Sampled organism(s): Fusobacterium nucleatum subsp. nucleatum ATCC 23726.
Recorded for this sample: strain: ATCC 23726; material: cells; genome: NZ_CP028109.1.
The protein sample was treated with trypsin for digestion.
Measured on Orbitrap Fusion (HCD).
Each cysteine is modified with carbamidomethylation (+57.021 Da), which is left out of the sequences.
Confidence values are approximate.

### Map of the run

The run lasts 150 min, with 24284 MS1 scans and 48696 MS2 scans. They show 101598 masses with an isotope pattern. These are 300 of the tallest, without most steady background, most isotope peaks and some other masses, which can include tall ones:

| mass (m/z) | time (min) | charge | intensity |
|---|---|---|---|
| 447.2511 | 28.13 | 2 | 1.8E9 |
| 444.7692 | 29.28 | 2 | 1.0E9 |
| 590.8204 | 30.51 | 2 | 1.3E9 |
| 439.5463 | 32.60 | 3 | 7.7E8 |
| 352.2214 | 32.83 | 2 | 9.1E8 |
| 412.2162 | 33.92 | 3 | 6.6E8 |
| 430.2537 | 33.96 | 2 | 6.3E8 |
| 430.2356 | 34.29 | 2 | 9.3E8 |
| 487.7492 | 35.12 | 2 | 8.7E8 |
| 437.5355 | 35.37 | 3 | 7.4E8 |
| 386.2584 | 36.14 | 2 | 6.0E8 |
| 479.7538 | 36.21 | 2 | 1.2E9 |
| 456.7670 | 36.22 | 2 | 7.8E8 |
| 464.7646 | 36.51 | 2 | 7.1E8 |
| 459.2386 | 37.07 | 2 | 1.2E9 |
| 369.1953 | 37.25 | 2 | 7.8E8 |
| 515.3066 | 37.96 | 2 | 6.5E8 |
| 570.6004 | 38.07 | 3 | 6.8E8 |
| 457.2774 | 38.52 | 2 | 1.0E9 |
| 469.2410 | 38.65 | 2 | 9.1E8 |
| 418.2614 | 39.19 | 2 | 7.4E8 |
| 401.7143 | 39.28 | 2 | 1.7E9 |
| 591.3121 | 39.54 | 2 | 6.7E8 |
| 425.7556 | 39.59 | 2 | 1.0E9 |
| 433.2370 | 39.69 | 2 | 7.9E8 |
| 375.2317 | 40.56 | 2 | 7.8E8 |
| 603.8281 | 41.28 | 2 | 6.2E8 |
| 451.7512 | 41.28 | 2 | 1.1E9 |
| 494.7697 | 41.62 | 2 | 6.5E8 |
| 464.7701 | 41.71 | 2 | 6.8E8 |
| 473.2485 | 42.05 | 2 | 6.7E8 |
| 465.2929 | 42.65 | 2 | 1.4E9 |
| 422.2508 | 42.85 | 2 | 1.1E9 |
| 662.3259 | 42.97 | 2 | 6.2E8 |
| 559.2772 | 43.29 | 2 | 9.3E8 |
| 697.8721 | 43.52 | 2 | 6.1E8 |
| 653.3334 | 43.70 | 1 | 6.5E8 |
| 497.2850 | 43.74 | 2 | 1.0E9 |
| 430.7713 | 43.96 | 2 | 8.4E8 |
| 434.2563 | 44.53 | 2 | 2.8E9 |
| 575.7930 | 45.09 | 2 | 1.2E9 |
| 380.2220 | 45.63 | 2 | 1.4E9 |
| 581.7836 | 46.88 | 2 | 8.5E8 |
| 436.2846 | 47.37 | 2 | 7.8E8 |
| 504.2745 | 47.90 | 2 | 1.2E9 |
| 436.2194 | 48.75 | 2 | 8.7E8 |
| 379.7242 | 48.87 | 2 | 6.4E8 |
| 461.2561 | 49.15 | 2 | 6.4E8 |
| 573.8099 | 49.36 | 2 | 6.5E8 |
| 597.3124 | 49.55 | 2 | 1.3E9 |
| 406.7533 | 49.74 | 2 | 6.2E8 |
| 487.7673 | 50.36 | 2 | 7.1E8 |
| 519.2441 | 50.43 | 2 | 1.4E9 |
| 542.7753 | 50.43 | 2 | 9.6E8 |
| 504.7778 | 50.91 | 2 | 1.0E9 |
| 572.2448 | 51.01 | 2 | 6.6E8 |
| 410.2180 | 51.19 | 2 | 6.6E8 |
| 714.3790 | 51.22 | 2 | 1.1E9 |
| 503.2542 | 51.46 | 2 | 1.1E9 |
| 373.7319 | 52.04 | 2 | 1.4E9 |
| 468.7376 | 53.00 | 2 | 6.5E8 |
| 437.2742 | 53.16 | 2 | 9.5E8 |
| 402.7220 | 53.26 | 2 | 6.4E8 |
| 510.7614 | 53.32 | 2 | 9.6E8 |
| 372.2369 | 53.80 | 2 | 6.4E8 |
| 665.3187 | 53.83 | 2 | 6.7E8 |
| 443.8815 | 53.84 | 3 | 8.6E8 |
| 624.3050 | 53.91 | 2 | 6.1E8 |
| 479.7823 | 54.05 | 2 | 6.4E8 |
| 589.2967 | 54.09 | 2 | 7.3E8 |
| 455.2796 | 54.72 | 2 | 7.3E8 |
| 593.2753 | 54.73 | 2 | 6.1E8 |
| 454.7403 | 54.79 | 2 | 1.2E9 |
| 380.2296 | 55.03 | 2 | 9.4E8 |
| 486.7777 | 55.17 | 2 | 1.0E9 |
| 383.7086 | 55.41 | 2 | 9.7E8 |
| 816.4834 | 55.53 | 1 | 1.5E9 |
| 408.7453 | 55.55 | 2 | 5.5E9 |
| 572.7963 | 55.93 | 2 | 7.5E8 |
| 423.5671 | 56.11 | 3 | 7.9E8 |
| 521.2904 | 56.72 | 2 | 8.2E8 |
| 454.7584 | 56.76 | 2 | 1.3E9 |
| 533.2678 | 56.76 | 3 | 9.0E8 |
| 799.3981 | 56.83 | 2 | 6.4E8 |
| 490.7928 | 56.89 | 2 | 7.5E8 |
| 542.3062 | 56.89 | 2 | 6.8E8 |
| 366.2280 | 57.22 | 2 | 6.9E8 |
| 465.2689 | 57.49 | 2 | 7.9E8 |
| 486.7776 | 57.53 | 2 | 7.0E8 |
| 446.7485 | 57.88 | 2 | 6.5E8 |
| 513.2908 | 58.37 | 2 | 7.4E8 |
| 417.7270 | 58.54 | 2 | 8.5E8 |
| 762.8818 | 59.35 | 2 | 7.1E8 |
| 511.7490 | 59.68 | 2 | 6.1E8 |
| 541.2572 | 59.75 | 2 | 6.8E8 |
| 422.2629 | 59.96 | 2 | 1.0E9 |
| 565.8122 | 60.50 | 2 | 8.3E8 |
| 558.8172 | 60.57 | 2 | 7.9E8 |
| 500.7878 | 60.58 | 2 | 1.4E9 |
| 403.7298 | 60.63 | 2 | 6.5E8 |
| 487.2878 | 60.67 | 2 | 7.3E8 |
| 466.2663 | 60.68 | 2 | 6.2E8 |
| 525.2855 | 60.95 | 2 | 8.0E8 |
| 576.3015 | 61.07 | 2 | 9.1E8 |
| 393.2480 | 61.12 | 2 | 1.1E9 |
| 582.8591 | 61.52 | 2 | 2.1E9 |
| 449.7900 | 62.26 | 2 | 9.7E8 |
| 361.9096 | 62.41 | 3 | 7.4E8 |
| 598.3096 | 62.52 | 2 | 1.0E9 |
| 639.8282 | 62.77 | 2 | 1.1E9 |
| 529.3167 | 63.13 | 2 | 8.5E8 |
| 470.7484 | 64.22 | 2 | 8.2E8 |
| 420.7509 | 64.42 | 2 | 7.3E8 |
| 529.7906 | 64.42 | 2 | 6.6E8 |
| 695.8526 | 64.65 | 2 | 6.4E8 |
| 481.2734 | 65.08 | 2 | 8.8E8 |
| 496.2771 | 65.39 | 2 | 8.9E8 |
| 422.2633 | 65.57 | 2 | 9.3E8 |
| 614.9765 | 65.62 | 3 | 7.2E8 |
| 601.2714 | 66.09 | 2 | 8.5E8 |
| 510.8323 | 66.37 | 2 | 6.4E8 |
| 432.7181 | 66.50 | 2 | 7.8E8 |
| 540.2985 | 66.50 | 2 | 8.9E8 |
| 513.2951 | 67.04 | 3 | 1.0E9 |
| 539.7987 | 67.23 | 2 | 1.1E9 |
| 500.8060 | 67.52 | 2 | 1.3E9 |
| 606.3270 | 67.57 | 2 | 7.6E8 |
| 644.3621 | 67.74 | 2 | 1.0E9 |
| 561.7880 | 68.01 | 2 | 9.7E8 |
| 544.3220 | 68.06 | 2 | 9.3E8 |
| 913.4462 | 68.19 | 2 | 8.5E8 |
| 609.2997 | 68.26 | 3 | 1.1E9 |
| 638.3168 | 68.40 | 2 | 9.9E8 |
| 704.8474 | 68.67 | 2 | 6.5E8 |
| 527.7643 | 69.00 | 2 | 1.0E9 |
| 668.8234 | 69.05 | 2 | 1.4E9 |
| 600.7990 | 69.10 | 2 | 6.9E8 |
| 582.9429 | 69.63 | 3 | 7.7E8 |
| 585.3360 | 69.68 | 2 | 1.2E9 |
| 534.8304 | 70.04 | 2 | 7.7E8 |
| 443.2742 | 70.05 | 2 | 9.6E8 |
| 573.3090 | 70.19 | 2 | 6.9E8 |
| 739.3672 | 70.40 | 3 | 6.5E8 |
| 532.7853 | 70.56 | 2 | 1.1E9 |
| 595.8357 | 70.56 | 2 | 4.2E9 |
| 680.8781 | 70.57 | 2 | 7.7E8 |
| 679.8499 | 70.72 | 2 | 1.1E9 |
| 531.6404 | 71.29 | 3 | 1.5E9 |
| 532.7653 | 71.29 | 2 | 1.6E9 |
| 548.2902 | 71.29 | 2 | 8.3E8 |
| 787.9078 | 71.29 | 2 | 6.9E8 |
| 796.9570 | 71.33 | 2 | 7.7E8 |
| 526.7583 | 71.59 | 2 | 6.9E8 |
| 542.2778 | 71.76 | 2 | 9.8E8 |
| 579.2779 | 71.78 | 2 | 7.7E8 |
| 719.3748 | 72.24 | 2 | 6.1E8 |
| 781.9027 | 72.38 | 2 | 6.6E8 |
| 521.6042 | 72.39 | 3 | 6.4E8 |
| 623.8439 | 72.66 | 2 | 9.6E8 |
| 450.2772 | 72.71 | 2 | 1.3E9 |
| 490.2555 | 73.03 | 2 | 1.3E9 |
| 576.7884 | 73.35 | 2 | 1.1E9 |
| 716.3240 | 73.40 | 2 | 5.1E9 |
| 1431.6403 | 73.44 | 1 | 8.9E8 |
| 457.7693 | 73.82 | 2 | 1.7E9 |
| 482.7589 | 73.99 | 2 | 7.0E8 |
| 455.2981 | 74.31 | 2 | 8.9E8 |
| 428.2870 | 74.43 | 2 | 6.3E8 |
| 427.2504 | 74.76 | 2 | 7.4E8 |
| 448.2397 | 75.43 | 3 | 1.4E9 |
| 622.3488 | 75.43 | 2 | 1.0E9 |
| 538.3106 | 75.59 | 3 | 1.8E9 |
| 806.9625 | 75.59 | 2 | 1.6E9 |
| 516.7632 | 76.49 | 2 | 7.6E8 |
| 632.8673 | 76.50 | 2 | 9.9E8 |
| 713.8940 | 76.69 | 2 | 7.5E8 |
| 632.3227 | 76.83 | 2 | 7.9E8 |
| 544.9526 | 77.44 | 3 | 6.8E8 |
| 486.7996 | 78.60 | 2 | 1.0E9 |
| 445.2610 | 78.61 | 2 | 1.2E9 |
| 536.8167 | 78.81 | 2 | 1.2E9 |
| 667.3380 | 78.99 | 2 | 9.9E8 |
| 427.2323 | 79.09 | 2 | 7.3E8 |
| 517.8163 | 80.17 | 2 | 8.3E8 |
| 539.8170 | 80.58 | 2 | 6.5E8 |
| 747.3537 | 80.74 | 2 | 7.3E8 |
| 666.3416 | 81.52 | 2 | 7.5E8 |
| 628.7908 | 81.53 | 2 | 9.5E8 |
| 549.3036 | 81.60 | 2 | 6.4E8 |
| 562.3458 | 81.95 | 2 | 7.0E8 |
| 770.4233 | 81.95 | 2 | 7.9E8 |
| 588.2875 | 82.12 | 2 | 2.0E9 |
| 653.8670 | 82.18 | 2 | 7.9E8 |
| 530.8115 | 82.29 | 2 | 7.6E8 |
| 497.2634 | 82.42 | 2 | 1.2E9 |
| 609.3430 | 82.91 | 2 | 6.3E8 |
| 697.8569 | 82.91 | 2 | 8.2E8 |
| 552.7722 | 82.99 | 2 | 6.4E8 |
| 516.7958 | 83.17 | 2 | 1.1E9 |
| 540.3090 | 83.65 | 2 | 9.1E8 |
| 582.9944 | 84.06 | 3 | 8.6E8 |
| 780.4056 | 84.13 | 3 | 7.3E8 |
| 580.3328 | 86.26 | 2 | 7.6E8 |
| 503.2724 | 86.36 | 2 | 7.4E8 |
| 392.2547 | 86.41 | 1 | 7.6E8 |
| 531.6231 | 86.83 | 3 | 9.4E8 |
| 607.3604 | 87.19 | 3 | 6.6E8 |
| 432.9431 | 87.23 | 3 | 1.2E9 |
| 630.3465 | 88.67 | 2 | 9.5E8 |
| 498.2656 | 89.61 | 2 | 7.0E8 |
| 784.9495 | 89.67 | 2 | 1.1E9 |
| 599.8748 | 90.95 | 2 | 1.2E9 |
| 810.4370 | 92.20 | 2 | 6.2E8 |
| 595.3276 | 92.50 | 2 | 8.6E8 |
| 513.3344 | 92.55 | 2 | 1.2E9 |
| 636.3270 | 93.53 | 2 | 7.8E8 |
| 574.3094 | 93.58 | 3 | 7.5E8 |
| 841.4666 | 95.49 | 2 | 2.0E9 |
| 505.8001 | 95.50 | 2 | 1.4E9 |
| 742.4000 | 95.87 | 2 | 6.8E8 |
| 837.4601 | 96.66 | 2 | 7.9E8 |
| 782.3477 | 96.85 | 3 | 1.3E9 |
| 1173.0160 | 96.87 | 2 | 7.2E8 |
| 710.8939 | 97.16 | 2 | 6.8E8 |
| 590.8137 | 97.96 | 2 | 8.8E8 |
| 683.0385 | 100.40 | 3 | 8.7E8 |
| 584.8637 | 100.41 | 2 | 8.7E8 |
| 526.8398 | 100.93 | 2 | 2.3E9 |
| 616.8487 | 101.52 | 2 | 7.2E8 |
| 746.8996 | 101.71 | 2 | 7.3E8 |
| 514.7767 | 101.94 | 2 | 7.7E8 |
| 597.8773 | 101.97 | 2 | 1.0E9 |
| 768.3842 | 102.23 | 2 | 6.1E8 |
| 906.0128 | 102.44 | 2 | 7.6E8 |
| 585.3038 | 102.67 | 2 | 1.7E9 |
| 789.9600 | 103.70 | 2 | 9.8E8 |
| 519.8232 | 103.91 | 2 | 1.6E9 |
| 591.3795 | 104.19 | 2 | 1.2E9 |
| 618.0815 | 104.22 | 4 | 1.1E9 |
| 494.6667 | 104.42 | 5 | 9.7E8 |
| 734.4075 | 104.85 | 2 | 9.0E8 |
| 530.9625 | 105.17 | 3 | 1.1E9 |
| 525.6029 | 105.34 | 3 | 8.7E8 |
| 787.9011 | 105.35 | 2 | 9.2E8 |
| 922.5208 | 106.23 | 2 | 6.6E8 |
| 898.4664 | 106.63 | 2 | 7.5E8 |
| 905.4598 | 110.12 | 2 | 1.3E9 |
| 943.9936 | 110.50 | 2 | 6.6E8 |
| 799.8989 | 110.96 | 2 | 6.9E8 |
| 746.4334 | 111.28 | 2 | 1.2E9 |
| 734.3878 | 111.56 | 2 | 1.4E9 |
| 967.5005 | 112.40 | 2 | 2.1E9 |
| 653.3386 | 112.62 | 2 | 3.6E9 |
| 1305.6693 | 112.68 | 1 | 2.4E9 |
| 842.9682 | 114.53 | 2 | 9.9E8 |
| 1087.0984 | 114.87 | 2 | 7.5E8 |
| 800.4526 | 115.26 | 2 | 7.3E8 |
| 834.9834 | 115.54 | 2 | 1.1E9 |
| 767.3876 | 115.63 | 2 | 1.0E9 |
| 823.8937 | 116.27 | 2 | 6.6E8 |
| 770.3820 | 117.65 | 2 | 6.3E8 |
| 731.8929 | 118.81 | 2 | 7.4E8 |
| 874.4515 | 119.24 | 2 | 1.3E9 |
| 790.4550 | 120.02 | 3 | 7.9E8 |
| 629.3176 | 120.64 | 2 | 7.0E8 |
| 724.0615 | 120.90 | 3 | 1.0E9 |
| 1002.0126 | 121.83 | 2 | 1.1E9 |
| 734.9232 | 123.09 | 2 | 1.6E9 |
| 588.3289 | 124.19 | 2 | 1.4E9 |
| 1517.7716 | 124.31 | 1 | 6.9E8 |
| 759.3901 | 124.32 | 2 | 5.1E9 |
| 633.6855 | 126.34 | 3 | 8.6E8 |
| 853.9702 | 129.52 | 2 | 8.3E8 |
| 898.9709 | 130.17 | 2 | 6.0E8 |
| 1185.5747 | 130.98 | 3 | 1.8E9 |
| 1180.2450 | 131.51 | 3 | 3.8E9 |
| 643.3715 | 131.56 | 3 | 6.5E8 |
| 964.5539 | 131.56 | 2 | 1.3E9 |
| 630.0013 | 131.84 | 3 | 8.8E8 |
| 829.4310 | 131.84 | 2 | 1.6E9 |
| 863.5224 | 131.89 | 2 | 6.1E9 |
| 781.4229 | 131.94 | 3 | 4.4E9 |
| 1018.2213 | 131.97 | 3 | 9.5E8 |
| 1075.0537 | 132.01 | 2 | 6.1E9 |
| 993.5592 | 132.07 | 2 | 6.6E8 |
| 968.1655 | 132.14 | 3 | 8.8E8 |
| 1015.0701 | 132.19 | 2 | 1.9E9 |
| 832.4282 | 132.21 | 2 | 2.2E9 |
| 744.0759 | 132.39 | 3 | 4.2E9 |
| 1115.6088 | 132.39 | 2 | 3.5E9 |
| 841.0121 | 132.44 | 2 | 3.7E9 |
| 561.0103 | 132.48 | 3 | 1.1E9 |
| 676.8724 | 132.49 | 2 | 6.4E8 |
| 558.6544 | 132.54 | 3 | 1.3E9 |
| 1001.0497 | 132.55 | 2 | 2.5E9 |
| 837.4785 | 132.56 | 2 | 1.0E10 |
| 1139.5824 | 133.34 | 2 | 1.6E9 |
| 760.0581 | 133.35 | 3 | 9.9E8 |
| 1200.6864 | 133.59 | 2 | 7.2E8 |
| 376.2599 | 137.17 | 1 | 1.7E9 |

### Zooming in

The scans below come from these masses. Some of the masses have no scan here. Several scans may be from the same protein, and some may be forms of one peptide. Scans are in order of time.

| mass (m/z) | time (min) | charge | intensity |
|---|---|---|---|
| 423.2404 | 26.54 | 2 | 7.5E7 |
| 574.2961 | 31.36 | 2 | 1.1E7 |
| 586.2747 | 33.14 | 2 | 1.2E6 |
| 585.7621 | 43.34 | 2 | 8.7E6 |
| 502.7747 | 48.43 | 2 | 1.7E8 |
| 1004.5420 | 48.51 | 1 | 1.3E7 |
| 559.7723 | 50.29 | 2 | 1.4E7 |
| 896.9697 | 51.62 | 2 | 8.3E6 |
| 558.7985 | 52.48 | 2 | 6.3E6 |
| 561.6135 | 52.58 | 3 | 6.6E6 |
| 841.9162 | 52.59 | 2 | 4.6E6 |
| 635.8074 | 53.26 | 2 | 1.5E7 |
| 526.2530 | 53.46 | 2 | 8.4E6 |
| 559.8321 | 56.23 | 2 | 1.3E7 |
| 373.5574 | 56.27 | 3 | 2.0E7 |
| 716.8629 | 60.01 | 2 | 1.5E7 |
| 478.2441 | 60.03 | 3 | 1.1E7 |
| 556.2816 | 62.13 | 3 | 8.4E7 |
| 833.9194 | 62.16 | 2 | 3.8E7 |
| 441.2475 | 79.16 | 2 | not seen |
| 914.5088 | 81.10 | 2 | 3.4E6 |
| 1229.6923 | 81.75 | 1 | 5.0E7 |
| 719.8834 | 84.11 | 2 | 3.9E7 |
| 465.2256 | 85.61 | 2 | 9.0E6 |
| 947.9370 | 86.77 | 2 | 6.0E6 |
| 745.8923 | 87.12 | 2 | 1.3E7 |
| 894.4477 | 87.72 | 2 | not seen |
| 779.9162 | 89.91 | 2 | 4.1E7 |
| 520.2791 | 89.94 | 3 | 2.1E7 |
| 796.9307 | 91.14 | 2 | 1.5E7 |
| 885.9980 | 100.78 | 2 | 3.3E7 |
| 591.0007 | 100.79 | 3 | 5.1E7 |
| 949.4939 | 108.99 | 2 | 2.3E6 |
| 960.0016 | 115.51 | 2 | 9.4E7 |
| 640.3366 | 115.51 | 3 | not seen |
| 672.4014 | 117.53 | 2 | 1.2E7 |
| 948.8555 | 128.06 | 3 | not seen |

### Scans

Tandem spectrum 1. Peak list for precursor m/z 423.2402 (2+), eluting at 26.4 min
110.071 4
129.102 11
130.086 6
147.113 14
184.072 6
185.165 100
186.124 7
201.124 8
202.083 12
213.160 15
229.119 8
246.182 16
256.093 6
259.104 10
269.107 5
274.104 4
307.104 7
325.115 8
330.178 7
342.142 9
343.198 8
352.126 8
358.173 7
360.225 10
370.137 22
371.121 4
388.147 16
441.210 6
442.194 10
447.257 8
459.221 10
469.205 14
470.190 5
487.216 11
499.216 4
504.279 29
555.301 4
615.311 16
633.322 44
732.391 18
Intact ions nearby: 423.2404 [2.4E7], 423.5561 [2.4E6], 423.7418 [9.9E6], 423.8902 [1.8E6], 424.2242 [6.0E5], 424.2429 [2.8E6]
Candidate sequences: {"IVEGSNVK": "99%"}
From: Triosephosphate isomerase (tpiA, Q8RDX7)
Fragment matches:
129.102  y1-H2O
130.086  y1-NH3
147.113  y1
184.072  SN-H2O internal
185.165  a2
201.124  VE-CO internal
202.083  SN internal
213.160  b2
229.119  VE internal
246.182  y2
256.093  EGS-H2O internal
259.104  GSN internal
274.104  EGS internal
343.198  y3-NH3
358.173  GSNV internal
360.225  y3
388.147  EGSN internal
447.257  y4
504.279  y5
615.311  y6-H2O
633.322  y6
732.391  y7

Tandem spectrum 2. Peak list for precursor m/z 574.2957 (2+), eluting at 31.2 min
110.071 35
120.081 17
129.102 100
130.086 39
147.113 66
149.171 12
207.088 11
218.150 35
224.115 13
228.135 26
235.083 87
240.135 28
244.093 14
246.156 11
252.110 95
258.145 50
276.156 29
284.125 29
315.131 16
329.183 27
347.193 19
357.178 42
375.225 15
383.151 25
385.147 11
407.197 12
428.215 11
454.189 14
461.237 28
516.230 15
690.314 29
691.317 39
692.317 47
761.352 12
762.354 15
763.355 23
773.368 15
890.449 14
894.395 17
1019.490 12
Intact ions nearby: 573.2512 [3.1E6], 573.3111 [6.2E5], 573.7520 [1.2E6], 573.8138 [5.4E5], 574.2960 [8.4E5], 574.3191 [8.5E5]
Candidate sequences: {"KEDTEGIVEK": "99%"}
From: DHHA1 domain protein (HMPREF0397_0090, D5RA55)
Fragment matches:
129.102  y1-H2O
130.086  y1-NH3
147.113  y1
240.135  b2-H2O
258.145  b2
276.156  y2
375.225  y3
773.368  b7
890.449  y8
1019.490  y9

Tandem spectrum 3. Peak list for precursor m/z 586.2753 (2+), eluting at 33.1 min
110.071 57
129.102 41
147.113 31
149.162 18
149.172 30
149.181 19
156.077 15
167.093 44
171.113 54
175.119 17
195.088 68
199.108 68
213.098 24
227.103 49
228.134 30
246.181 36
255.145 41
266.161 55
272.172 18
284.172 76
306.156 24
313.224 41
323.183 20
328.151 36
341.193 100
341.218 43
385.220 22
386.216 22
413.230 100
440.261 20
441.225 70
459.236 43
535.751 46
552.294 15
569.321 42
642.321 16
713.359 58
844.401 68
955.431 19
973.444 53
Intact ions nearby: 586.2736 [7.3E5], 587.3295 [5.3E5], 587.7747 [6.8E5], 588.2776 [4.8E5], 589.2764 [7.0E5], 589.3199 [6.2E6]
Candidate sequences: {"TPEMAQETHK": "99%"}
From: Triosephosphate isomerase (tpiA, Q8RDX7)
Fragment matches:
110.071  H immonium
129.102  y1-H2O
147.113  y1
171.113  a2
199.108  b2
266.161  y2-H2O
284.172  y2
328.151  b3
385.220  y3
535.751  y9^2
642.321  y5
713.359  y6
844.401  y7
955.431  y8-H2O
973.444  y8

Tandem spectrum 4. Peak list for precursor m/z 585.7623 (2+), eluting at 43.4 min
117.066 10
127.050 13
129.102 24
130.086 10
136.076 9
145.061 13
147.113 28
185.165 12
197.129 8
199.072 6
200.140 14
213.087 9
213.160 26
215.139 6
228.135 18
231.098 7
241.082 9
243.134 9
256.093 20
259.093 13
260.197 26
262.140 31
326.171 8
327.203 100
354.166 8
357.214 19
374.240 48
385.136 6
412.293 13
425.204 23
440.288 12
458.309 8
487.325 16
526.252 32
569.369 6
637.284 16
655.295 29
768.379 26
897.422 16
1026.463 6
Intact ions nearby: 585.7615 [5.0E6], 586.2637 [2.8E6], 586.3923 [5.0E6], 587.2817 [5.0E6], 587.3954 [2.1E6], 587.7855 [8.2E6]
Candidate sequences: {"GSEEIETYDK": "99%"}
From: DHHA1 domain protein (HMPREF0397_0090, D5RA55)
Fragment matches:
117.066  a2
127.050  b2-H2O
129.102  y1-H2O
130.086  y1-NH3
136.076  Y immonium
145.061  b2
147.113  y1
213.087  ET-H2O internal
215.139  EI-CO internal
231.098  ET internal
241.082  EE-H2O internal
243.134  EI internal
256.093  b3-H2O
259.093  EE internal
262.140  y2
385.136  b4-H2O
425.204  y3
526.252  y4
637.284  y5-H2O
655.295  y5
768.379  y6
897.422  y7
1026.463  y8

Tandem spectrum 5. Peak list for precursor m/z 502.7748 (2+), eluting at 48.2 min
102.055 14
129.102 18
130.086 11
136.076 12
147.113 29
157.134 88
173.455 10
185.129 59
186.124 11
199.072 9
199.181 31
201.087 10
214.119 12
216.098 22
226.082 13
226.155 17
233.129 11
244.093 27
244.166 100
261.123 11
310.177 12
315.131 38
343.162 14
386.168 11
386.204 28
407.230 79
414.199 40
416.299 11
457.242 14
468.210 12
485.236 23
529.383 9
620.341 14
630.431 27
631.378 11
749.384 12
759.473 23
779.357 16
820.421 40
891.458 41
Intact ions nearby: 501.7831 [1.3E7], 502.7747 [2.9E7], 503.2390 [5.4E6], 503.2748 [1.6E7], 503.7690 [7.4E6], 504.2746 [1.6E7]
Candidate sequences: {"IAAENVYPK": "99%"}
From: Triosephosphate isomerase (tpiA, Q8RDX7)
Fragment matches:
102.055  E immonium
129.102  y1-H2O
130.086  y1-NH3
136.076  Y immonium
147.113  y1
157.134  a2
185.129  b2
186.124  NV-CO internal
201.087  AE internal
214.119  NV internal
216.098  EN-CO internal
226.082  EN-H2O internal
226.155  y2-H2O
233.129  YP-CO internal
244.093  EN internal
244.166  y2
261.123  YP internal
315.131  AEN internal
343.162  ENV internal
386.168  AAEN internal
407.230  y3
414.199  AENV internal
620.341  y5
749.384  y6
820.421  y7
891.458  y8

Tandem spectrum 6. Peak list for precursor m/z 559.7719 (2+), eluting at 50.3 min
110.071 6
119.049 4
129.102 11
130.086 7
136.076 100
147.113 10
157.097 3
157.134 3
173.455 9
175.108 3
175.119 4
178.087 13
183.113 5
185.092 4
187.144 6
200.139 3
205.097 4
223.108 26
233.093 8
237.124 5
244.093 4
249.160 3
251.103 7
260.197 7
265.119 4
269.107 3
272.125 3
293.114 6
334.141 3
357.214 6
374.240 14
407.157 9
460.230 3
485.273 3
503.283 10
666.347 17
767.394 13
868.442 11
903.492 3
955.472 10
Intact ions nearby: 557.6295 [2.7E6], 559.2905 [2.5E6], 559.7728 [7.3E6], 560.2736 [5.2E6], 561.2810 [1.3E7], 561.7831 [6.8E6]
Candidate sequences: {"YSTTYENLK": "99%"}
From: inorganic diphosphatase (HMPREF0397_1038, D5RCV3)
Fragment matches:
129.102  y1-H2O
130.086  y1-NH3
136.076  Y immonium
147.113  y1
223.108  a2
233.093  b2-H2O
237.124  TY-CO internal
244.093  EN internal
251.103  b2
260.197  y2
265.119  TY internal
293.114  YE internal
334.141  b3-H2O
357.214  y3-NH3
374.240  y3
407.157  YEN internal
485.273  y4-H2O
503.283  y4
666.347  y5
767.394  y6
868.442  y7
955.472  y8

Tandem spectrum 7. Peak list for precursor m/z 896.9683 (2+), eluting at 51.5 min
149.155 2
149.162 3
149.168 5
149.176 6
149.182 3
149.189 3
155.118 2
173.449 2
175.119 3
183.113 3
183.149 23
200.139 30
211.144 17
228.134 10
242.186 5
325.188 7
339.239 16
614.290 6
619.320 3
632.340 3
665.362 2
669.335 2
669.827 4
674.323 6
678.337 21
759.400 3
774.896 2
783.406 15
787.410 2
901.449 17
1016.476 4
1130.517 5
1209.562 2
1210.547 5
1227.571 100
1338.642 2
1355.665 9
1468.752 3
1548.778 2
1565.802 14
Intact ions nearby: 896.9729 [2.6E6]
Candidate sequences: {"NIPIKPNDNINQQER": "99%"}
From: Uncharacterized protein (HMPREF0397_1129, D5RD44)
Fragment matches:
175.119  y1
183.149  IP-CO internal
200.139  a2
211.144  IP internal
228.134  b2
242.186  IK internal
325.188  b3
339.239  PIK internal
614.290  y10^2
665.362  PIKPND internal
669.335  y11-H2O^2
669.827  y11-NH3^2
674.323  y5
678.337  y11^2
774.896  y13-NH3^2
783.406  y13^2
787.410  y6
901.449  y7
1016.476  y8
1130.517  y9
1209.562  y10-H2O
1210.547  y10-NH3
1227.571  y10
1338.642  y11-NH3
1355.665  y11
1468.752  y12
1548.778  y13-NH3
1565.802  y13

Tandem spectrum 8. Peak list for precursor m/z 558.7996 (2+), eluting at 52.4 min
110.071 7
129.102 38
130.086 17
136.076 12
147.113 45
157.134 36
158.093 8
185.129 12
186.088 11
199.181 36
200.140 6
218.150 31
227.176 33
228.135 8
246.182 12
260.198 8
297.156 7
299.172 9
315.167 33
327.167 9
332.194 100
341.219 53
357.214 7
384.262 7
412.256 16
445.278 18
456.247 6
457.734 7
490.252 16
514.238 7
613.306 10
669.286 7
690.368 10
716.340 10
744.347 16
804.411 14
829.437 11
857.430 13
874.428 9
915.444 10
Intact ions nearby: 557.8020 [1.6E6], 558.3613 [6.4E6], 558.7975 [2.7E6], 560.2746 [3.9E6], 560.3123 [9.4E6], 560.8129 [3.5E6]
Candidate sequences: {"ALQNSIDEVK": "99%"}
From: Addiction module antitoxin, RelB/DinJ family (HMPREF0397_0682, D5RBU7)
Fragment matches:
129.102  y1-H2O
130.086  y1-NH3
147.113  y1
157.134  a2
185.129  b2
246.182  y2
297.156  NSI-H2O internal
315.167  NSI internal
357.214  y3-H2O
457.734  y8-H2O^2
490.252  y4
690.368  y6
804.411  y7
915.444  y8-NH3

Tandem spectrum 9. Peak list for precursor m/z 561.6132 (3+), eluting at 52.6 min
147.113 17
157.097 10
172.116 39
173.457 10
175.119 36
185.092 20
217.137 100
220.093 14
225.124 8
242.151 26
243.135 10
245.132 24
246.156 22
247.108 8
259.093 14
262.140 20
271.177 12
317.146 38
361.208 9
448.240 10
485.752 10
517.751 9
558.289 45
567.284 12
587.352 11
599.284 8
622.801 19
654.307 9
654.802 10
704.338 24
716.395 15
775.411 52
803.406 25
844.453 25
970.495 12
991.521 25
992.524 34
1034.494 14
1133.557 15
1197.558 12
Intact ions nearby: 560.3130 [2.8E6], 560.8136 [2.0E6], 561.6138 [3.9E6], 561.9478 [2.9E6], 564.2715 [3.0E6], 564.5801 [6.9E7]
Candidate sequences: {"MIIQYGGSM[Oxidation]KPENAK": "90%"}
From: Triosephosphate isomerase (tpiA, Q8RDX7)
Fragment matches:
147.113  y1
217.137  a2
245.132  b2
485.752  y10-CH4SO^2
517.751  y10^2
558.289  y5
567.284  y11-CH4SO^2
599.284  y11^2
654.307  y12-H2O^2
654.802  y12-NH3^2
970.495  y10-CH4SO
1034.494  y10
1133.557  y11-CH4SO
1197.558  y11

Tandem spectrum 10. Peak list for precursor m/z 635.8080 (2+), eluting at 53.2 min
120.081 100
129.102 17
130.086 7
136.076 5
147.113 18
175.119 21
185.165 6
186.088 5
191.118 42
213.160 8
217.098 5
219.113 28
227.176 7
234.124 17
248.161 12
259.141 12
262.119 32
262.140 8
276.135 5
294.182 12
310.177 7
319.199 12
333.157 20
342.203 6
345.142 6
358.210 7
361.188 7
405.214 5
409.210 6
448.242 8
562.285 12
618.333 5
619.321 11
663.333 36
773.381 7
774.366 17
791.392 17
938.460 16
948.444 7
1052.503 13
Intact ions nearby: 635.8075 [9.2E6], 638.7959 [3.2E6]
Candidate sequences: {"FANFQTNEATK": "99%"}
From: inorganic diphosphatase (HMPREF0397_1038, D5RCV3)
Fragment matches:
120.081  F immonium
129.102  y1-H2O
130.086  y1-NH3
147.113  y1
186.088  AN internal
191.118  a2
219.113  b2
234.124  NF-CO internal
248.161  y2
262.119  NF internal
276.135  FQ internal
319.199  y3
333.157  b3
345.142  TNE internal
448.242  y4
562.285  y5
663.333  y6
773.381  y7-H2O
774.366  y7-NH3
791.392  y7
938.460  y8
1052.503  y9

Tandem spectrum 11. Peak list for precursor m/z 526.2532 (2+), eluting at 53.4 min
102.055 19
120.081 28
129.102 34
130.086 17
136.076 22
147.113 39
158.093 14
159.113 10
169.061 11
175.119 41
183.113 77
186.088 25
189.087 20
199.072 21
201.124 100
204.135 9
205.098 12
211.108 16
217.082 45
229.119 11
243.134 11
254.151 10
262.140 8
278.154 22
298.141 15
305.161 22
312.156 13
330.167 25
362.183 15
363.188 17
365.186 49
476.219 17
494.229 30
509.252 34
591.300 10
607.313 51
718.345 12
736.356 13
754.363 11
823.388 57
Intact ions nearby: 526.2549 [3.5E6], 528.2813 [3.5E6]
Candidate sequences: {"EVSELESMK": "99%"}
From: inorganic diphosphatase (HMPREF0397_1038, D5RCV3)
Fragment matches:
102.055  a1
129.102  y1-H2O
130.086  y1-NH3
147.113  y1
189.087  SE-CO internal
199.072  SE-H2O internal
201.124  a2
211.108  b2-H2O
217.082  SE internal
229.119  b2
243.134  EL internal
278.154  y2
298.141  b3-H2O
312.156  SEL-H2O internal
330.167  SEL internal
365.186  y3
476.219  y4-H2O
494.229  y4
607.313  y5
718.345  y6-H2O
736.356  y6
823.388  y7

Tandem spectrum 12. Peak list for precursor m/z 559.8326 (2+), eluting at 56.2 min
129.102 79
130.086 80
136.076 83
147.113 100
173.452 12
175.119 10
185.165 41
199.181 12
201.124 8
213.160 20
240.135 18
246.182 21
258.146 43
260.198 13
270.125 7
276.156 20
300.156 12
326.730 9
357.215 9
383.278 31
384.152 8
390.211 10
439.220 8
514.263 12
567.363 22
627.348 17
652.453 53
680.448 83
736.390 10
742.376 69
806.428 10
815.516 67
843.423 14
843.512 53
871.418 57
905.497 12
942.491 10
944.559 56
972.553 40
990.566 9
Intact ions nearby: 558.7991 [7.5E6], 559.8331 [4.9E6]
Candidate sequences: {"LLRPSLYEK": "99%"}
From: Uncharacterized protein (HMPREF0397_1129, D5RD44)
Fragment matches:
129.102  y1-H2O
130.086  y1-NH3
136.076  Y immonium
147.113  y1
199.181  a2
201.124  SL internal
258.146  y2-H2O
276.156  y2
383.278  b3
439.220  y3
567.363  b5
652.453  a6
680.448  b6
736.390  y6
815.516  a7
843.512  b7
944.559  a8
972.553  b8

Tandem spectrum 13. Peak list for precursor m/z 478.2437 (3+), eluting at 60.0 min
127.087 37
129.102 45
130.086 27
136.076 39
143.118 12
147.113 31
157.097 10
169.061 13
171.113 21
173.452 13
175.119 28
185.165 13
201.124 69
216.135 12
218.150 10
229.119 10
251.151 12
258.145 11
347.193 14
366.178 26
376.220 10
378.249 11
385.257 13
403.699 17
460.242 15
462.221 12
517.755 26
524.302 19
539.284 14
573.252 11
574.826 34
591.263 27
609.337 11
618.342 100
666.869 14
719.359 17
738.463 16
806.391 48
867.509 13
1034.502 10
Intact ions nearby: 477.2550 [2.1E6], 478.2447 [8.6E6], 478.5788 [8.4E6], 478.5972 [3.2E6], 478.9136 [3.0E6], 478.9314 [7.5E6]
Candidate sequences: {"EGLVDLSKEDAEK": "99%"}
From: Triosephosphate isomerase (tpiA, Q8RDX7)
Fragment matches:
129.102  y1-H2O
130.086  y1-NH3
147.113  y1
169.061  b2-H2O
258.145  y2-H2O
347.193  y3
403.699  y7^2
460.242  y8^2
462.221  y4
517.755  y9^2
573.252  y5-H2O
591.263  y5
719.359  y6
806.391  y7
1034.502  y9

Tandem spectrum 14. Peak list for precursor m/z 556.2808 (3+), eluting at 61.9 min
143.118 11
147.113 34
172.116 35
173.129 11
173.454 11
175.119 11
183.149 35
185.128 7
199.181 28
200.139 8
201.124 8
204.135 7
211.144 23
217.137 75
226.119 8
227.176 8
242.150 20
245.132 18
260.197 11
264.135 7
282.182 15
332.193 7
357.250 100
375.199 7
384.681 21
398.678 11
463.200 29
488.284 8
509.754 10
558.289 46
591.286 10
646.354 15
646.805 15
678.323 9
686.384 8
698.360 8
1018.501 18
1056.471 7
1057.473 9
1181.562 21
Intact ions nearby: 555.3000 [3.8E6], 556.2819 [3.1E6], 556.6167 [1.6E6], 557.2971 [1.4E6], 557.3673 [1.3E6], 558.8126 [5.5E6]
Compared with scan 9, this peptide measures about 16.00 Da lighter. Recurring here: that scan's b2, y1 and y5. Shifted by that mass, divided by the ion's charge: scan 9's y10 to 1018.501, y10^2 to 509.754, y11 to 1181.562, y11^2 to 591.286.
Candidate sequences: {"MIIQYGGSMKPENAK": "99%"}
From: Triosephosphate isomerase (tpiA, Q8RDX7)
Fragment matches:
147.113  y1
200.139  y2-H2O
201.124  y2-NH3
217.137  a2
245.132  b2
332.193  y3
509.754  y10^2
558.289  y5
591.286  y11^2
646.805  y12-NH3^2
686.384  y6
1018.501  y10
1181.562  y11

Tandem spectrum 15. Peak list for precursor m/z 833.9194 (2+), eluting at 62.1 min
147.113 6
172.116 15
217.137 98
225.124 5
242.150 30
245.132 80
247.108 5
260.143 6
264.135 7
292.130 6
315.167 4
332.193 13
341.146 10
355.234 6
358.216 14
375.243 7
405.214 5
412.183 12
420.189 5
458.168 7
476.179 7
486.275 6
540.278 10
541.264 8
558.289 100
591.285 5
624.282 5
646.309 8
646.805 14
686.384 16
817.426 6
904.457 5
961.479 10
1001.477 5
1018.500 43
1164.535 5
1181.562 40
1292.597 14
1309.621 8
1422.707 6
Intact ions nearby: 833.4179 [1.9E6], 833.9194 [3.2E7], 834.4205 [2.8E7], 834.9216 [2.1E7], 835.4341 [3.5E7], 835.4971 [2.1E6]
Same neutral mass as scan 14, at another charge and at about the same time. Recurring here: that scan's b2, y1, y3, y5, y6, y10, y11 and y11^2.
Candidate sequences: {"MIIQYGGSMKPENAK": "99%"}
From: Triosephosphate isomerase (tpiA, Q8RDX7)
Fragment matches:
147.113  y1
217.137  a2
242.150  IQ internal
245.132  b2
260.143  MK internal
264.135  QY-CO internal
292.130  QY internal
315.167  y3-NH3
332.193  y3
341.146  PEN internal
355.234  IIQ internal
358.216  b3
405.214  IQY internal
412.183  PENA internal
486.275  b4
540.278  y5-H2O
541.264  y5-NH3
558.289  y5
591.285  y11^2
646.309  y12-H2O^2
646.805  y12-NH3^2
686.384  y6
817.426  y7
904.457  y8
961.479  y9
1001.477  y10-NH3
1018.500  y10
1164.535  y11-NH3
1181.562  y11
1292.597  y12-NH3
1309.621  y12
1422.707  y13

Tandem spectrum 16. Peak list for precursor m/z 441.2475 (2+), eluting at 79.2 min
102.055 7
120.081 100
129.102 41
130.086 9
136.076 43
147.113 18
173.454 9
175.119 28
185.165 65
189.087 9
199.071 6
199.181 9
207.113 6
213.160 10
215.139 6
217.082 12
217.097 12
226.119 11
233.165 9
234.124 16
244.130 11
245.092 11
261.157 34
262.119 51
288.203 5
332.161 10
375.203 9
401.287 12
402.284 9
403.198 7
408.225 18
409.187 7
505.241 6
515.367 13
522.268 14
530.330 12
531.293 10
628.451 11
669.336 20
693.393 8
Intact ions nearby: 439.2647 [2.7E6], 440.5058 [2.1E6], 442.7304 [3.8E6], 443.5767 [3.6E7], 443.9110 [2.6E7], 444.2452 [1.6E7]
Candidate sequences: {"VLFNFNK": "99%"}
From: inorganic diphosphatase (HMPREF0397_1038, D5RCV3)
Fragment matches:
120.081  F immonium
129.102  y1-H2O
130.086  y1-NH3
147.113  y1
185.165  a2
213.160  b2
234.124  FN-CO internal
244.130  y2-NH3
261.157  y2
262.119  FN internal
375.203  LFN internal
408.225  y3
409.187  FNF internal
505.241  y4-NH3
522.268  y4
669.336  y5

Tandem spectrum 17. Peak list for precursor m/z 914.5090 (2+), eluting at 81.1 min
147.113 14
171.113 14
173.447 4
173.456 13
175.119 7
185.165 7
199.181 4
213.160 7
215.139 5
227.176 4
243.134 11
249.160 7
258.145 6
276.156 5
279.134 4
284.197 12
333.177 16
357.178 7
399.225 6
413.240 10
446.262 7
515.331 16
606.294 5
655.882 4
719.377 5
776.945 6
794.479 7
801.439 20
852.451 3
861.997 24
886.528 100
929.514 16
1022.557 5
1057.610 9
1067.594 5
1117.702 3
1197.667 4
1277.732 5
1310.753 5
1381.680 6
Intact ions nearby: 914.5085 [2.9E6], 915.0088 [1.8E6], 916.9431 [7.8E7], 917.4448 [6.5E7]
Candidate sequences: no peptide assigned

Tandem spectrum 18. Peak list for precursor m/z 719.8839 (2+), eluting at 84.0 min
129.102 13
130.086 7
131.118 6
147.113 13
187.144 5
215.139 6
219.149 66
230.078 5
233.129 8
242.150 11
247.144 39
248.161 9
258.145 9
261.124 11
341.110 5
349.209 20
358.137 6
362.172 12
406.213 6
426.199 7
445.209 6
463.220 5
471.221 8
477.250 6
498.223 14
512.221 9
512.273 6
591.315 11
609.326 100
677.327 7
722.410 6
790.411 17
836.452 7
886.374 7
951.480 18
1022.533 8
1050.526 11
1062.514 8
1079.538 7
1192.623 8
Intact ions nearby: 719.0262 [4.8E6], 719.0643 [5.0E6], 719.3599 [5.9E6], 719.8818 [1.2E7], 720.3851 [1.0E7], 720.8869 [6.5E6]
Candidate sequences: {"FVLQDNIPYTTK": "99%"}
From: DHHA1 domain protein (HMPREF0397_0090, D5RA55)
Fragment matches:
129.102  y1-H2O
130.086  y1-NH3
147.113  y1
219.149  a2
230.078  DN internal
233.129  PY-CO internal
242.150  LQ internal
247.144  b2
248.161  y2
261.124  PY internal
349.209  y3
358.137  QDN internal
362.172  PYT internal
463.220  PYTT internal
471.221  LQDN internal
512.273  y4
591.315  y5-H2O
609.326  y5
722.410  y6
836.452  y7
951.480  y8
1062.514  y9-NH3
1079.538  y9
1192.623  y10
Another precursor seems to contribute: SGLSDHTMGHLVATTAVAMGAK (3+), giving b3 258.145, y4 406.213, y5 477.250, b9 886.374

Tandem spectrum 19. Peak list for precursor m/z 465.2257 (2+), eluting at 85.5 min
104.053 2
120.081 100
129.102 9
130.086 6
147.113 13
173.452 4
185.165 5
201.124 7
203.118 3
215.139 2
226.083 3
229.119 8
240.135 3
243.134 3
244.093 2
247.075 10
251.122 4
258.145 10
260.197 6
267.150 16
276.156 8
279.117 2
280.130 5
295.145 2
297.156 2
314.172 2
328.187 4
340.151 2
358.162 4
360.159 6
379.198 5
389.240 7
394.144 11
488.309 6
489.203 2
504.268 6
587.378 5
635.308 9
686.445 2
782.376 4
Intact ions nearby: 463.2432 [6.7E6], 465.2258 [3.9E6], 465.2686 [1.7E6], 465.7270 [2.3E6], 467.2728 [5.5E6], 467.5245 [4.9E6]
Candidate sequences: {"FFMDLEK": "99%"}
From: DNA-binding helix-turn-helix protein (HMPREF0397_0200, D5RAG5)
Fragment matches:
104.053  M immonium
120.081  F immonium
129.102  y1-H2O
130.086  y1-NH3
147.113  y1
201.124  DL-CO internal
215.139  LE-CO internal
229.119  DL internal
243.134  LE internal
247.075  MD internal
251.122  FM-CO internal
258.145  y2-H2O
267.150  a2
276.156  y2
279.117  FM internal
295.145  b2
340.151  DLE-H2O internal
358.162  DLE internal
360.159  MDL internal
389.240  y3
394.144  FMD internal
489.203  MDLE internal
504.268  y4
635.308  y5
782.376  y6

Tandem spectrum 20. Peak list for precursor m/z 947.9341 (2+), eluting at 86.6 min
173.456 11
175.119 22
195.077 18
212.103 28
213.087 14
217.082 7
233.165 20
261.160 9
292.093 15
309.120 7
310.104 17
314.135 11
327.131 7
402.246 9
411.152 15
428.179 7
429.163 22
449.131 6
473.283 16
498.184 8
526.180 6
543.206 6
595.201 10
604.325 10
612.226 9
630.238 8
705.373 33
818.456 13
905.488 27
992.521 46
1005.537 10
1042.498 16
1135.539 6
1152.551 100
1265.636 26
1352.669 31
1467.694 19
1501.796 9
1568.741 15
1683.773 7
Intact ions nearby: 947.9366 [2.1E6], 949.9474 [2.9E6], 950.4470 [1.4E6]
Candidate sequences: {"NPDTDSICSSITMANLR": "99%"}
From: inorganic diphosphatase (HMPREF0397_1038, D5RCV3)
Fragment matches:
175.119  y1
195.077  b2-NH3
212.103  b2
213.087  PD internal
217.082  DT internal
309.120  b3-H2O
310.104  b3-NH3
314.135  PDT internal
327.131  b3
402.246  y3
411.152  b4-NH3
428.179  b4
429.163  PDTD internal
473.283  y4
526.180  b5-NH3
543.206  b5
604.325  y5
612.226  b6-H2O
630.238  b6
705.373  y6
818.456  y7
905.488  y8
992.521  y9
1152.551  y10
1265.636  y11
1352.669  y12
1467.694  y13
1568.741  y14
1683.773  y15

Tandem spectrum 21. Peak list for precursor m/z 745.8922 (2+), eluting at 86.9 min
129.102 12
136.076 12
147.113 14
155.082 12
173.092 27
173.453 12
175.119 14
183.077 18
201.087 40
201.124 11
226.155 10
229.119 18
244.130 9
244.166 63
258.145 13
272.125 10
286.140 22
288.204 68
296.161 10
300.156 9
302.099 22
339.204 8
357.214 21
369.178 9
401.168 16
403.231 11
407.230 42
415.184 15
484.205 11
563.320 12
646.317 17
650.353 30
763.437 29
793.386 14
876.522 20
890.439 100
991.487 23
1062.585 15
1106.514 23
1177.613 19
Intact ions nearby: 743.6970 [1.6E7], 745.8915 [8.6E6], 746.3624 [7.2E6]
Candidate sequences: {"EALDGEIISGVYPK": "99%"}
From: inorganic diphosphatase (HMPREF0397_1038, D5RCV3)
Fragment matches:
129.102  y1-H2O
136.076  Y immonium
147.113  y1
173.092  a2
183.077  b2-H2O
201.087  b2
201.124  IS internal
226.155  y2-H2O
229.119  LD internal
244.130  SGV internal
244.166  y2
258.145  ISG internal
286.140  LDG internal
296.161  b3-H2O
300.156  ALD internal
302.099  DGE internal
357.214  ISGV internal
407.230  y3
415.184  LDGE internal
563.320  y5
650.353  y6
763.437  y7
876.522  y8
1062.585  y10
1177.613  y11

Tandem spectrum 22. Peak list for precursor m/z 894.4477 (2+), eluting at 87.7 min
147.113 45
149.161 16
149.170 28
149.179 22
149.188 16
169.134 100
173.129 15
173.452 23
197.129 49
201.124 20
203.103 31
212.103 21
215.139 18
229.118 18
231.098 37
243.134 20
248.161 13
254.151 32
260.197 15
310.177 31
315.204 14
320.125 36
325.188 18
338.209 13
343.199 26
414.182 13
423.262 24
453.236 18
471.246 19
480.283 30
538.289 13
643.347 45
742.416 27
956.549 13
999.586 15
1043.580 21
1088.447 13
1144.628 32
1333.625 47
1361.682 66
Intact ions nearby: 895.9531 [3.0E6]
Candidate sequences: {"TEPVGCTSTIVYGLYK": "99%"}
From: inorganic diphosphatase (HMPREF0397_1038, D5RCV3)
Fragment matches:
147.113  y1
203.103  a2
231.098  b2
254.151  PVG internal
310.177  y2
414.182  PVGC internal
423.262  y3
480.283  y4
643.347  y5
742.416  y6
956.549  y8
1043.580  y9
1144.628  y10
1361.682  y12

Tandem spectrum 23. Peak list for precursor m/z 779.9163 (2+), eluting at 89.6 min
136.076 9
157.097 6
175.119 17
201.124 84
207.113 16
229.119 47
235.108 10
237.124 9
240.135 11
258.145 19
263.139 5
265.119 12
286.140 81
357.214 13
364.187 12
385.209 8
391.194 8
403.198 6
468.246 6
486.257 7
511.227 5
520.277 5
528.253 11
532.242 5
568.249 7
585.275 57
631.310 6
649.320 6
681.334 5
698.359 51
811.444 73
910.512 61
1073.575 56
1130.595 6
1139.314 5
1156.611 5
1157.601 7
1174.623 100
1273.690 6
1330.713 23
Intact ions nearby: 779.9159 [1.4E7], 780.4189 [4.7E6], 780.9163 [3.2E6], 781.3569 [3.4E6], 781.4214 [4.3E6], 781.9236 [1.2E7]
Candidate sequences: {"DIGVTYVILGHSER": "99%"}
From: Triosephosphate isomerase (tpiA, Q8RDX7)
Fragment matches:
136.076  Y immonium
157.097  GV internal
175.119  y1
201.124  a2
229.119  b2
237.124  TY-CO internal
258.145  a3
263.139  YV internal
265.119  TY internal
286.140  b3
357.214  a4
364.187  VTY internal
385.209  b4
391.194  y3
468.246  b5-H2O
486.257  b5
511.227  y4-NH3
528.253  y4
568.249  y5-NH3
585.275  y5
631.310  b6-H2O
649.320  b6
681.334  y6-NH3
698.359  y6
811.444  y7
910.512  y8
1073.575  y9
1156.611  y10-H2O
1157.601  y10-NH3
1174.623  y10
1273.690  y11
1330.713  y12

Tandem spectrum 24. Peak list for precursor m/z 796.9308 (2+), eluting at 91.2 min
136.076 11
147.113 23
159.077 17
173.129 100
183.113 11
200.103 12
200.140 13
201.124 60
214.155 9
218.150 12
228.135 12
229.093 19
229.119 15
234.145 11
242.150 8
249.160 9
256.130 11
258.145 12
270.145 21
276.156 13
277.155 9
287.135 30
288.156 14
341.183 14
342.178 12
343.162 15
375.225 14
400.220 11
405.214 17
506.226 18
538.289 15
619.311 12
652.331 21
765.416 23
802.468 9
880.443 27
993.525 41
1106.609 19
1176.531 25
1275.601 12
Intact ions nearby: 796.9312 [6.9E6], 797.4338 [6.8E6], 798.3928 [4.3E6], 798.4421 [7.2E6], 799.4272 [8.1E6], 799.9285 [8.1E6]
Candidate sequences: {"TVSAQIIDLNYVEK": "99%"}
From: inorganic diphosphatase (HMPREF0397_1038, D5RCV3)
Fragment matches:
136.076  Y immonium
147.113  y1
159.077  SA internal
173.129  a2
183.113  b2-H2O
200.103  AQ internal
200.140  LN-CO internal
201.124  b2
214.155  QI-CO internal
228.135  LN internal
229.119  ID internal
242.150  QI internal
258.145  y2-H2O
270.145  b3-H2O
276.156  y2
287.135  SAQ internal
288.156  b3
341.183  b4-H2O
343.162  DLN internal
375.225  y3
400.220  SAQI internal
506.226  DLNY internal
538.289  y4
652.331  y5
765.416  y6
880.443  y7
993.525  y8
1106.609  y9

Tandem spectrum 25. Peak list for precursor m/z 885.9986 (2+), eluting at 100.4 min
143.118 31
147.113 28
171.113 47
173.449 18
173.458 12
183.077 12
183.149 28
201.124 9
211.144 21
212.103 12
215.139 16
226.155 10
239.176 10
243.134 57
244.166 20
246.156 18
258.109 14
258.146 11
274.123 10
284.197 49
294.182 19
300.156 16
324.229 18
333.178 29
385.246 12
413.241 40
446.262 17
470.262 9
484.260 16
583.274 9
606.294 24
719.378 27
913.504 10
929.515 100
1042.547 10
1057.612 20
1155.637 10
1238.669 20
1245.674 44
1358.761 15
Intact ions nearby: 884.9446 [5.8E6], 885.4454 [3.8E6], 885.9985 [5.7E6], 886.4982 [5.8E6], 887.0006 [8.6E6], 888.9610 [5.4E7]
Candidate sequences: {"AVLEIGMKPILCIGEK": "99%"}
From: Triosephosphate isomerase (tpiA, Q8RDX7)
Fragment matches:
143.118  a2
147.113  y1
171.113  b2
183.149  PI-CO internal
211.144  PI internal
215.139  LE-CO internal
226.155  KP internal
243.134  LE internal
258.146  y2-H2O
274.123  LC internal
284.197  b3
300.156  EIG internal
324.229  PIL internal
333.178  y3
385.246  a4
413.241  b4
446.262  y4
484.260  PILC internal
606.294  y5
719.378  y6
929.515  y8
1057.612  y9
1245.674  y11
1358.761  y12

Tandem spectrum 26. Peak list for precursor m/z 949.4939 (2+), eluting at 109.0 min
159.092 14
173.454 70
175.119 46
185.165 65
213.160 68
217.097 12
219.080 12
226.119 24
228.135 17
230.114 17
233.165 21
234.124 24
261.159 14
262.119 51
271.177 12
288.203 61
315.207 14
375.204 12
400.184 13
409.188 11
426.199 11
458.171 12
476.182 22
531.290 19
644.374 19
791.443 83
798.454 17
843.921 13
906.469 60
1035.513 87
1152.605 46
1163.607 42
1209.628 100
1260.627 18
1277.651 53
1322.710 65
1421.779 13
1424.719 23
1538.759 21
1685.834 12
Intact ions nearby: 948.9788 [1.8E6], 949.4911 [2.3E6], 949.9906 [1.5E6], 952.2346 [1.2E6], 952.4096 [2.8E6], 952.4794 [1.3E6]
Relative to scan 16, this peptide measures about 1016.49 Da heavier. Recurring here: scan 16's b2. Shifted by that mass: that scan's y1 to 1163.607 (y9 here), y2 to 1277.651 (y10 here), y3 to 1424.719 (y11 here), y4 to 1538.759 (y12 here), y5 to 1685.834 (y13 here).
Candidate sequences: {"VLFNFNKEDFLNEIR": "99%"}
From: inorganic diphosphatase (HMPREF0397_1038, D5RCV3)
Fragment matches:
175.119  y1
185.165  a2
213.160  b2
228.135  LN internal
233.165  LF-CO internal
234.124  FN-CO internal
261.159  LF internal
262.119  FN internal
271.177  y2-NH3
288.203  y2
375.204  LFN internal
409.188  FNF internal
531.290  y4
644.374  y5
791.443  y6
906.469  y7
1035.513  y8
1163.607  y9
1260.627  y10-NH3
1277.651  y10
1424.719  y11
1538.759  y12
1685.834  y13

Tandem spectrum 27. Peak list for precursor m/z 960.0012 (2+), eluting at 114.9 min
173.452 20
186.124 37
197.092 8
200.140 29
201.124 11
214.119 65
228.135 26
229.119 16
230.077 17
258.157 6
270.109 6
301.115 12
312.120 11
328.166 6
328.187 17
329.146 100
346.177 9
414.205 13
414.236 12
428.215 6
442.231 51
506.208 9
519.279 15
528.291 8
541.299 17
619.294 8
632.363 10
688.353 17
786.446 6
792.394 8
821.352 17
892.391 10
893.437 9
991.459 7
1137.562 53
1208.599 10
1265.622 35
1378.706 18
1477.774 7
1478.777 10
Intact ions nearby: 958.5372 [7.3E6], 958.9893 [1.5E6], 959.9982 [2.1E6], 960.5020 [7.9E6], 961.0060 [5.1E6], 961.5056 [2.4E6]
Candidate sequences: {"NVDIVIGAPFTCLSDAVK": "99%"}
From: Triosephosphate isomerase (tpiA, Q8RDX7)
Fragment matches:
186.124  a2
197.092  b2-NH3
201.124  LS internal
214.119  b2
229.119  DI internal
312.120  b3-NH3
328.166  PFT-H2O internal
328.187  VDI internal
329.146  b3
346.177  PFT internal
414.236  y4-H2O
442.231  b4
506.208  PFTC internal
519.279  y5
541.299  b5
619.294  PFTCL internal
632.363  y6
792.394  y7
893.437  y8
1137.562  y10
1208.599  y11
1265.622  y12
1378.706  y13
1477.774  y14
1478.777  y14 isotope

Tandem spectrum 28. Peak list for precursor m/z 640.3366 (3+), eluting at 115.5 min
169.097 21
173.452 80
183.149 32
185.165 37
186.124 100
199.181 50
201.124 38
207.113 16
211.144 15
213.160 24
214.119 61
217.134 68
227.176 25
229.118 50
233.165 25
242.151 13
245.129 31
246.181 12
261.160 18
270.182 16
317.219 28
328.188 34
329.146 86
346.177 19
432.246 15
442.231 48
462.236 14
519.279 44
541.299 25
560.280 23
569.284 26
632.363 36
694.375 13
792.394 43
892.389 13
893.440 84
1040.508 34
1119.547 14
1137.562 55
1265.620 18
The same neutral mass as scan 27, at another charge. Recurring here: that scan's b4, b5, y5, y6, y7, y8, y10 and y12.
Candidate sequences: {"NVDIVIGAPFTCLSDAVK": "99%"}
From: Triosephosphate isomerase (tpiA, Q8RDX7)
Fragment matches:
169.097  AP internal
185.165  IV-CO internal
186.124  a2
201.124  LS internal
213.160  IV internal
214.119  b2
217.134  PF-CO internal
229.118  DI internal
242.151  IGA internal
245.129  PF internal
246.181  y2
270.182  VIG internal
317.219  y3
328.188  VDI internal
329.146  b3
346.177  PFT internal
432.246  y4
442.231  b4
519.279  y5
541.299  b5
560.280  y10-H2O^2
569.284  y10^2
632.363  y6
694.375  b7-NH3
792.394  y7
893.440  y8
1040.508  y9
1119.547  y10-H2O
1137.562  y10
1265.620  y12

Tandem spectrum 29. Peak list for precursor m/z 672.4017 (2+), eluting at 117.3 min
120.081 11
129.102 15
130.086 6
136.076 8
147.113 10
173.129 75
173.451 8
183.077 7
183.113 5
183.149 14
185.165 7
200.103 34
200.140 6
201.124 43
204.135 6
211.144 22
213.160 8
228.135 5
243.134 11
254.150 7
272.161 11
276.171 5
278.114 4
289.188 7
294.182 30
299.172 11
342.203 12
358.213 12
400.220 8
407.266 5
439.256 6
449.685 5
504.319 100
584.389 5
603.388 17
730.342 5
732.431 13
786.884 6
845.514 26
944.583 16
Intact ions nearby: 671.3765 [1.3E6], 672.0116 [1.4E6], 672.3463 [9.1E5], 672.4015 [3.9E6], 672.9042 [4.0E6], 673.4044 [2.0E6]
Candidate sequences: {"SIAQVLEVPLFK": "99%"}
From: DNA-binding helix-turn-helix protein (HMPREF0397_0200, D5RAG5)
Fragment matches:
120.081  F immonium
129.102  y1-H2O
130.086  y1-NH3
147.113  y1
173.129  a2
183.113  b2-H2O
183.149  PL-CO internal
185.165  VL-CO internal
200.103  AQ internal
200.140  QV-CO internal
201.124  b2
211.144  PL internal
213.160  VL internal
228.135  QV internal
243.134  LE internal
254.150  b3-H2O
272.161  b3
276.171  y2-H2O
294.182  y2
299.172  AQV internal
342.203  VLE internal
358.213  PLF internal
400.220  b4
407.266  y3
439.256  LEVP internal
504.319  y4
603.388  y5
732.431  y6
845.514  y7
944.583  y8

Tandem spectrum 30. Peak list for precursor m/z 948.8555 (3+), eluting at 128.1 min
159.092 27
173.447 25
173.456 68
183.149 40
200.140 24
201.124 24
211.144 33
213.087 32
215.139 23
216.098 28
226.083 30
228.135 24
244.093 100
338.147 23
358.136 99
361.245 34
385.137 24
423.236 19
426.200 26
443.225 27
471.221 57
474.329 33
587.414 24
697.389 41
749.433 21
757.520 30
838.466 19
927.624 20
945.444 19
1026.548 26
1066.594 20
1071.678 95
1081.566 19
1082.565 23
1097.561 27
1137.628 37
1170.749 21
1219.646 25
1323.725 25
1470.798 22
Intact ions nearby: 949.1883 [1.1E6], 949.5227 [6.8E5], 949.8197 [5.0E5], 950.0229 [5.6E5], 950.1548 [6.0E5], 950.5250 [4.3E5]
Candidate sequences: {"NENIVLTAHINPDGDAVGSGLGLLLTLK": "90%"}
From: DHHA1 domain protein (HMPREF0397_0090, D5RA55)
Fragment matches:
200.140  NI-CO internal
213.087  PD internal
215.139  LT internal
216.098  a2
226.083  b2-H2O
228.135  NI internal
244.093  b2
358.136  b3
361.245  y3
385.137  PDGD internal
423.236  LTAH internal
443.225  a4
471.221  b4
474.329  y4
587.414  y5
757.520  y7
927.624  y9
1071.678  y11
1170.749  y12
1219.646  b11

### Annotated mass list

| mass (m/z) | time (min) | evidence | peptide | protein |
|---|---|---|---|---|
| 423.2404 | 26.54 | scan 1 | IVEGSNVK | tpiA |
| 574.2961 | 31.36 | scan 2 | KEDTEGIVEK | DHHA1 domain protein (D5RA55) |
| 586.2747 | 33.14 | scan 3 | TPEMAQETHK | tpiA |
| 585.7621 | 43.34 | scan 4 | GSEEIETYDK | DHHA1 domain protein (D5RA55) |
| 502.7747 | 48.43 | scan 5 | IAAENVYPK | tpiA |
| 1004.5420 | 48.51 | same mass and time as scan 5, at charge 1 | IAAENVYPK | tpiA |
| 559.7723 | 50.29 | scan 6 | YSTTYENLK | inorganic diphosphatase (D5RCV3) |
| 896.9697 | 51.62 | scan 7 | NIPIKPNDNINQQER | Uncharacterized protein (D5RD44) |
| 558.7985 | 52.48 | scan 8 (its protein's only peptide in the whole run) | ALQNSIDEVK | Addiction module antitoxin, RelB/DinJ family (D5RBU7) (rests on one peptide) |
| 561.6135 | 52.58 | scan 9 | MIIQYGGSM[Oxidation]KPENAK | tpiA |
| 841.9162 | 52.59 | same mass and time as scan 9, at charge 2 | MIIQYGGSM[Oxidation]KPENAK | tpiA |
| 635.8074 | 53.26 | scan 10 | FANFQTNEATK | inorganic diphosphatase (D5RCV3) |
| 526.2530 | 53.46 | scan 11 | EVSELESMK | inorganic diphosphatase (D5RCV3) |
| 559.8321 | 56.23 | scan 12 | LLRPSLYEK | Uncharacterized protein (D5RD44) |
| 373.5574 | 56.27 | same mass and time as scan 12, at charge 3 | LLRPSLYEK | Uncharacterized protein (D5RD44) |
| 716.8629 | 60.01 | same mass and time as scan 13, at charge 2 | EGLVDLSKEDAEK | tpiA |
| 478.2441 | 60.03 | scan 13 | EGLVDLSKEDAEK | tpiA |
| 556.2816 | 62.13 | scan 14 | MIIQYGGSMKPENAK | tpiA |
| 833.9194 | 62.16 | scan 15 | MIIQYGGSMKPENAK | tpiA |
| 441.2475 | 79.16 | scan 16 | VLFNFNK | inorganic diphosphatase (D5RCV3) |
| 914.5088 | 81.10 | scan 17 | unlabelled | - |
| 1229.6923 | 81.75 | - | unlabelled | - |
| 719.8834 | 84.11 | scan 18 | FVLQDNIPYTTK | DHHA1 domain protein (D5RA55) |
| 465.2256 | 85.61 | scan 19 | FFMDLEK | DNA-binding helix-turn-helix protein (D5RAG5) |
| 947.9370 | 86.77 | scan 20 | NPDTDSICSSITMANLR | inorganic diphosphatase (D5RCV3) |
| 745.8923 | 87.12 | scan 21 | EALDGEIISGVYPK | inorganic diphosphatase (D5RCV3) |
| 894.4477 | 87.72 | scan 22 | TEPVGCTSTIVYGLYK | inorganic diphosphatase (D5RCV3) |
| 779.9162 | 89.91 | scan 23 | DIGVTYVILGHSER | tpiA |
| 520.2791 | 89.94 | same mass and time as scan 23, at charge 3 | DIGVTYVILGHSER | tpiA |
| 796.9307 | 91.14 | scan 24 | TVSAQIIDLNYVEK | inorganic diphosphatase (D5RCV3) |
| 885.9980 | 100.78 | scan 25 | AVLEIGMKPILCIGEK | tpiA |
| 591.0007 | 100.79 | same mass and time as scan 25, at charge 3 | AVLEIGMKPILCIGEK | tpiA |
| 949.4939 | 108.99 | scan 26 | VLFNFNKEDFLNEIR | inorganic diphosphatase (D5RCV3) |
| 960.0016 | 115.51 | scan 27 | NVDIVIGAPFTCLSDAVK | tpiA |
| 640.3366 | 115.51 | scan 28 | NVDIVIGAPFTCLSDAVK | tpiA |
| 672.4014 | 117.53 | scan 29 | SIAQVLEVPLFK | DNA-binding helix-turn-helix protein (D5RAG5) |
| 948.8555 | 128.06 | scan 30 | NENIVLTAHINPDGDAVGSGLGLLLTLK | DHHA1 domain protein (D5RA55) |

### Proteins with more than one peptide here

- Scans 1, 3, 5, 9, 13, 14, 15, 23, 25, 27 and 28: 8 peptides of Triosephosphate isomerase (tpiA, Q8RDX7). These scans cover residues 35-69, 85-98, 115-130, 149-161, 179-188 and 206-220 of its 251 residues.
- Scans 2, 4, 18 and 30: 4 peptides of DHHA1 domain protein (HMPREF0397_0090, D5RA55). These scans cover residues 18-45, 55-66, 70-79 and 244-253 of its 321 residues.
- Scans 6, 10, 11, 16, 20, 21, 22, 24 and 26: 9 peptides of inorganic diphosphatase (HMPREF0397_1038, D5RCV3). These scans cover residues 17-33, 69-82, 140-162, 171-179, 253-267, 333-343 and 346-361 of its 544 residues.
- Scans 7 and 12: 2 peptides of Uncharacterized protein (HMPREF0397_1129, D5RD44). These scans cover residues 118-132 and 176-184 of its 216 residues.
- Scans 19 and 29: 2 peptides of DNA-binding helix-turn-helix protein (HMPREF0397_0200, D5RAG5). These scans cover residues 73-91 of its 205 residues.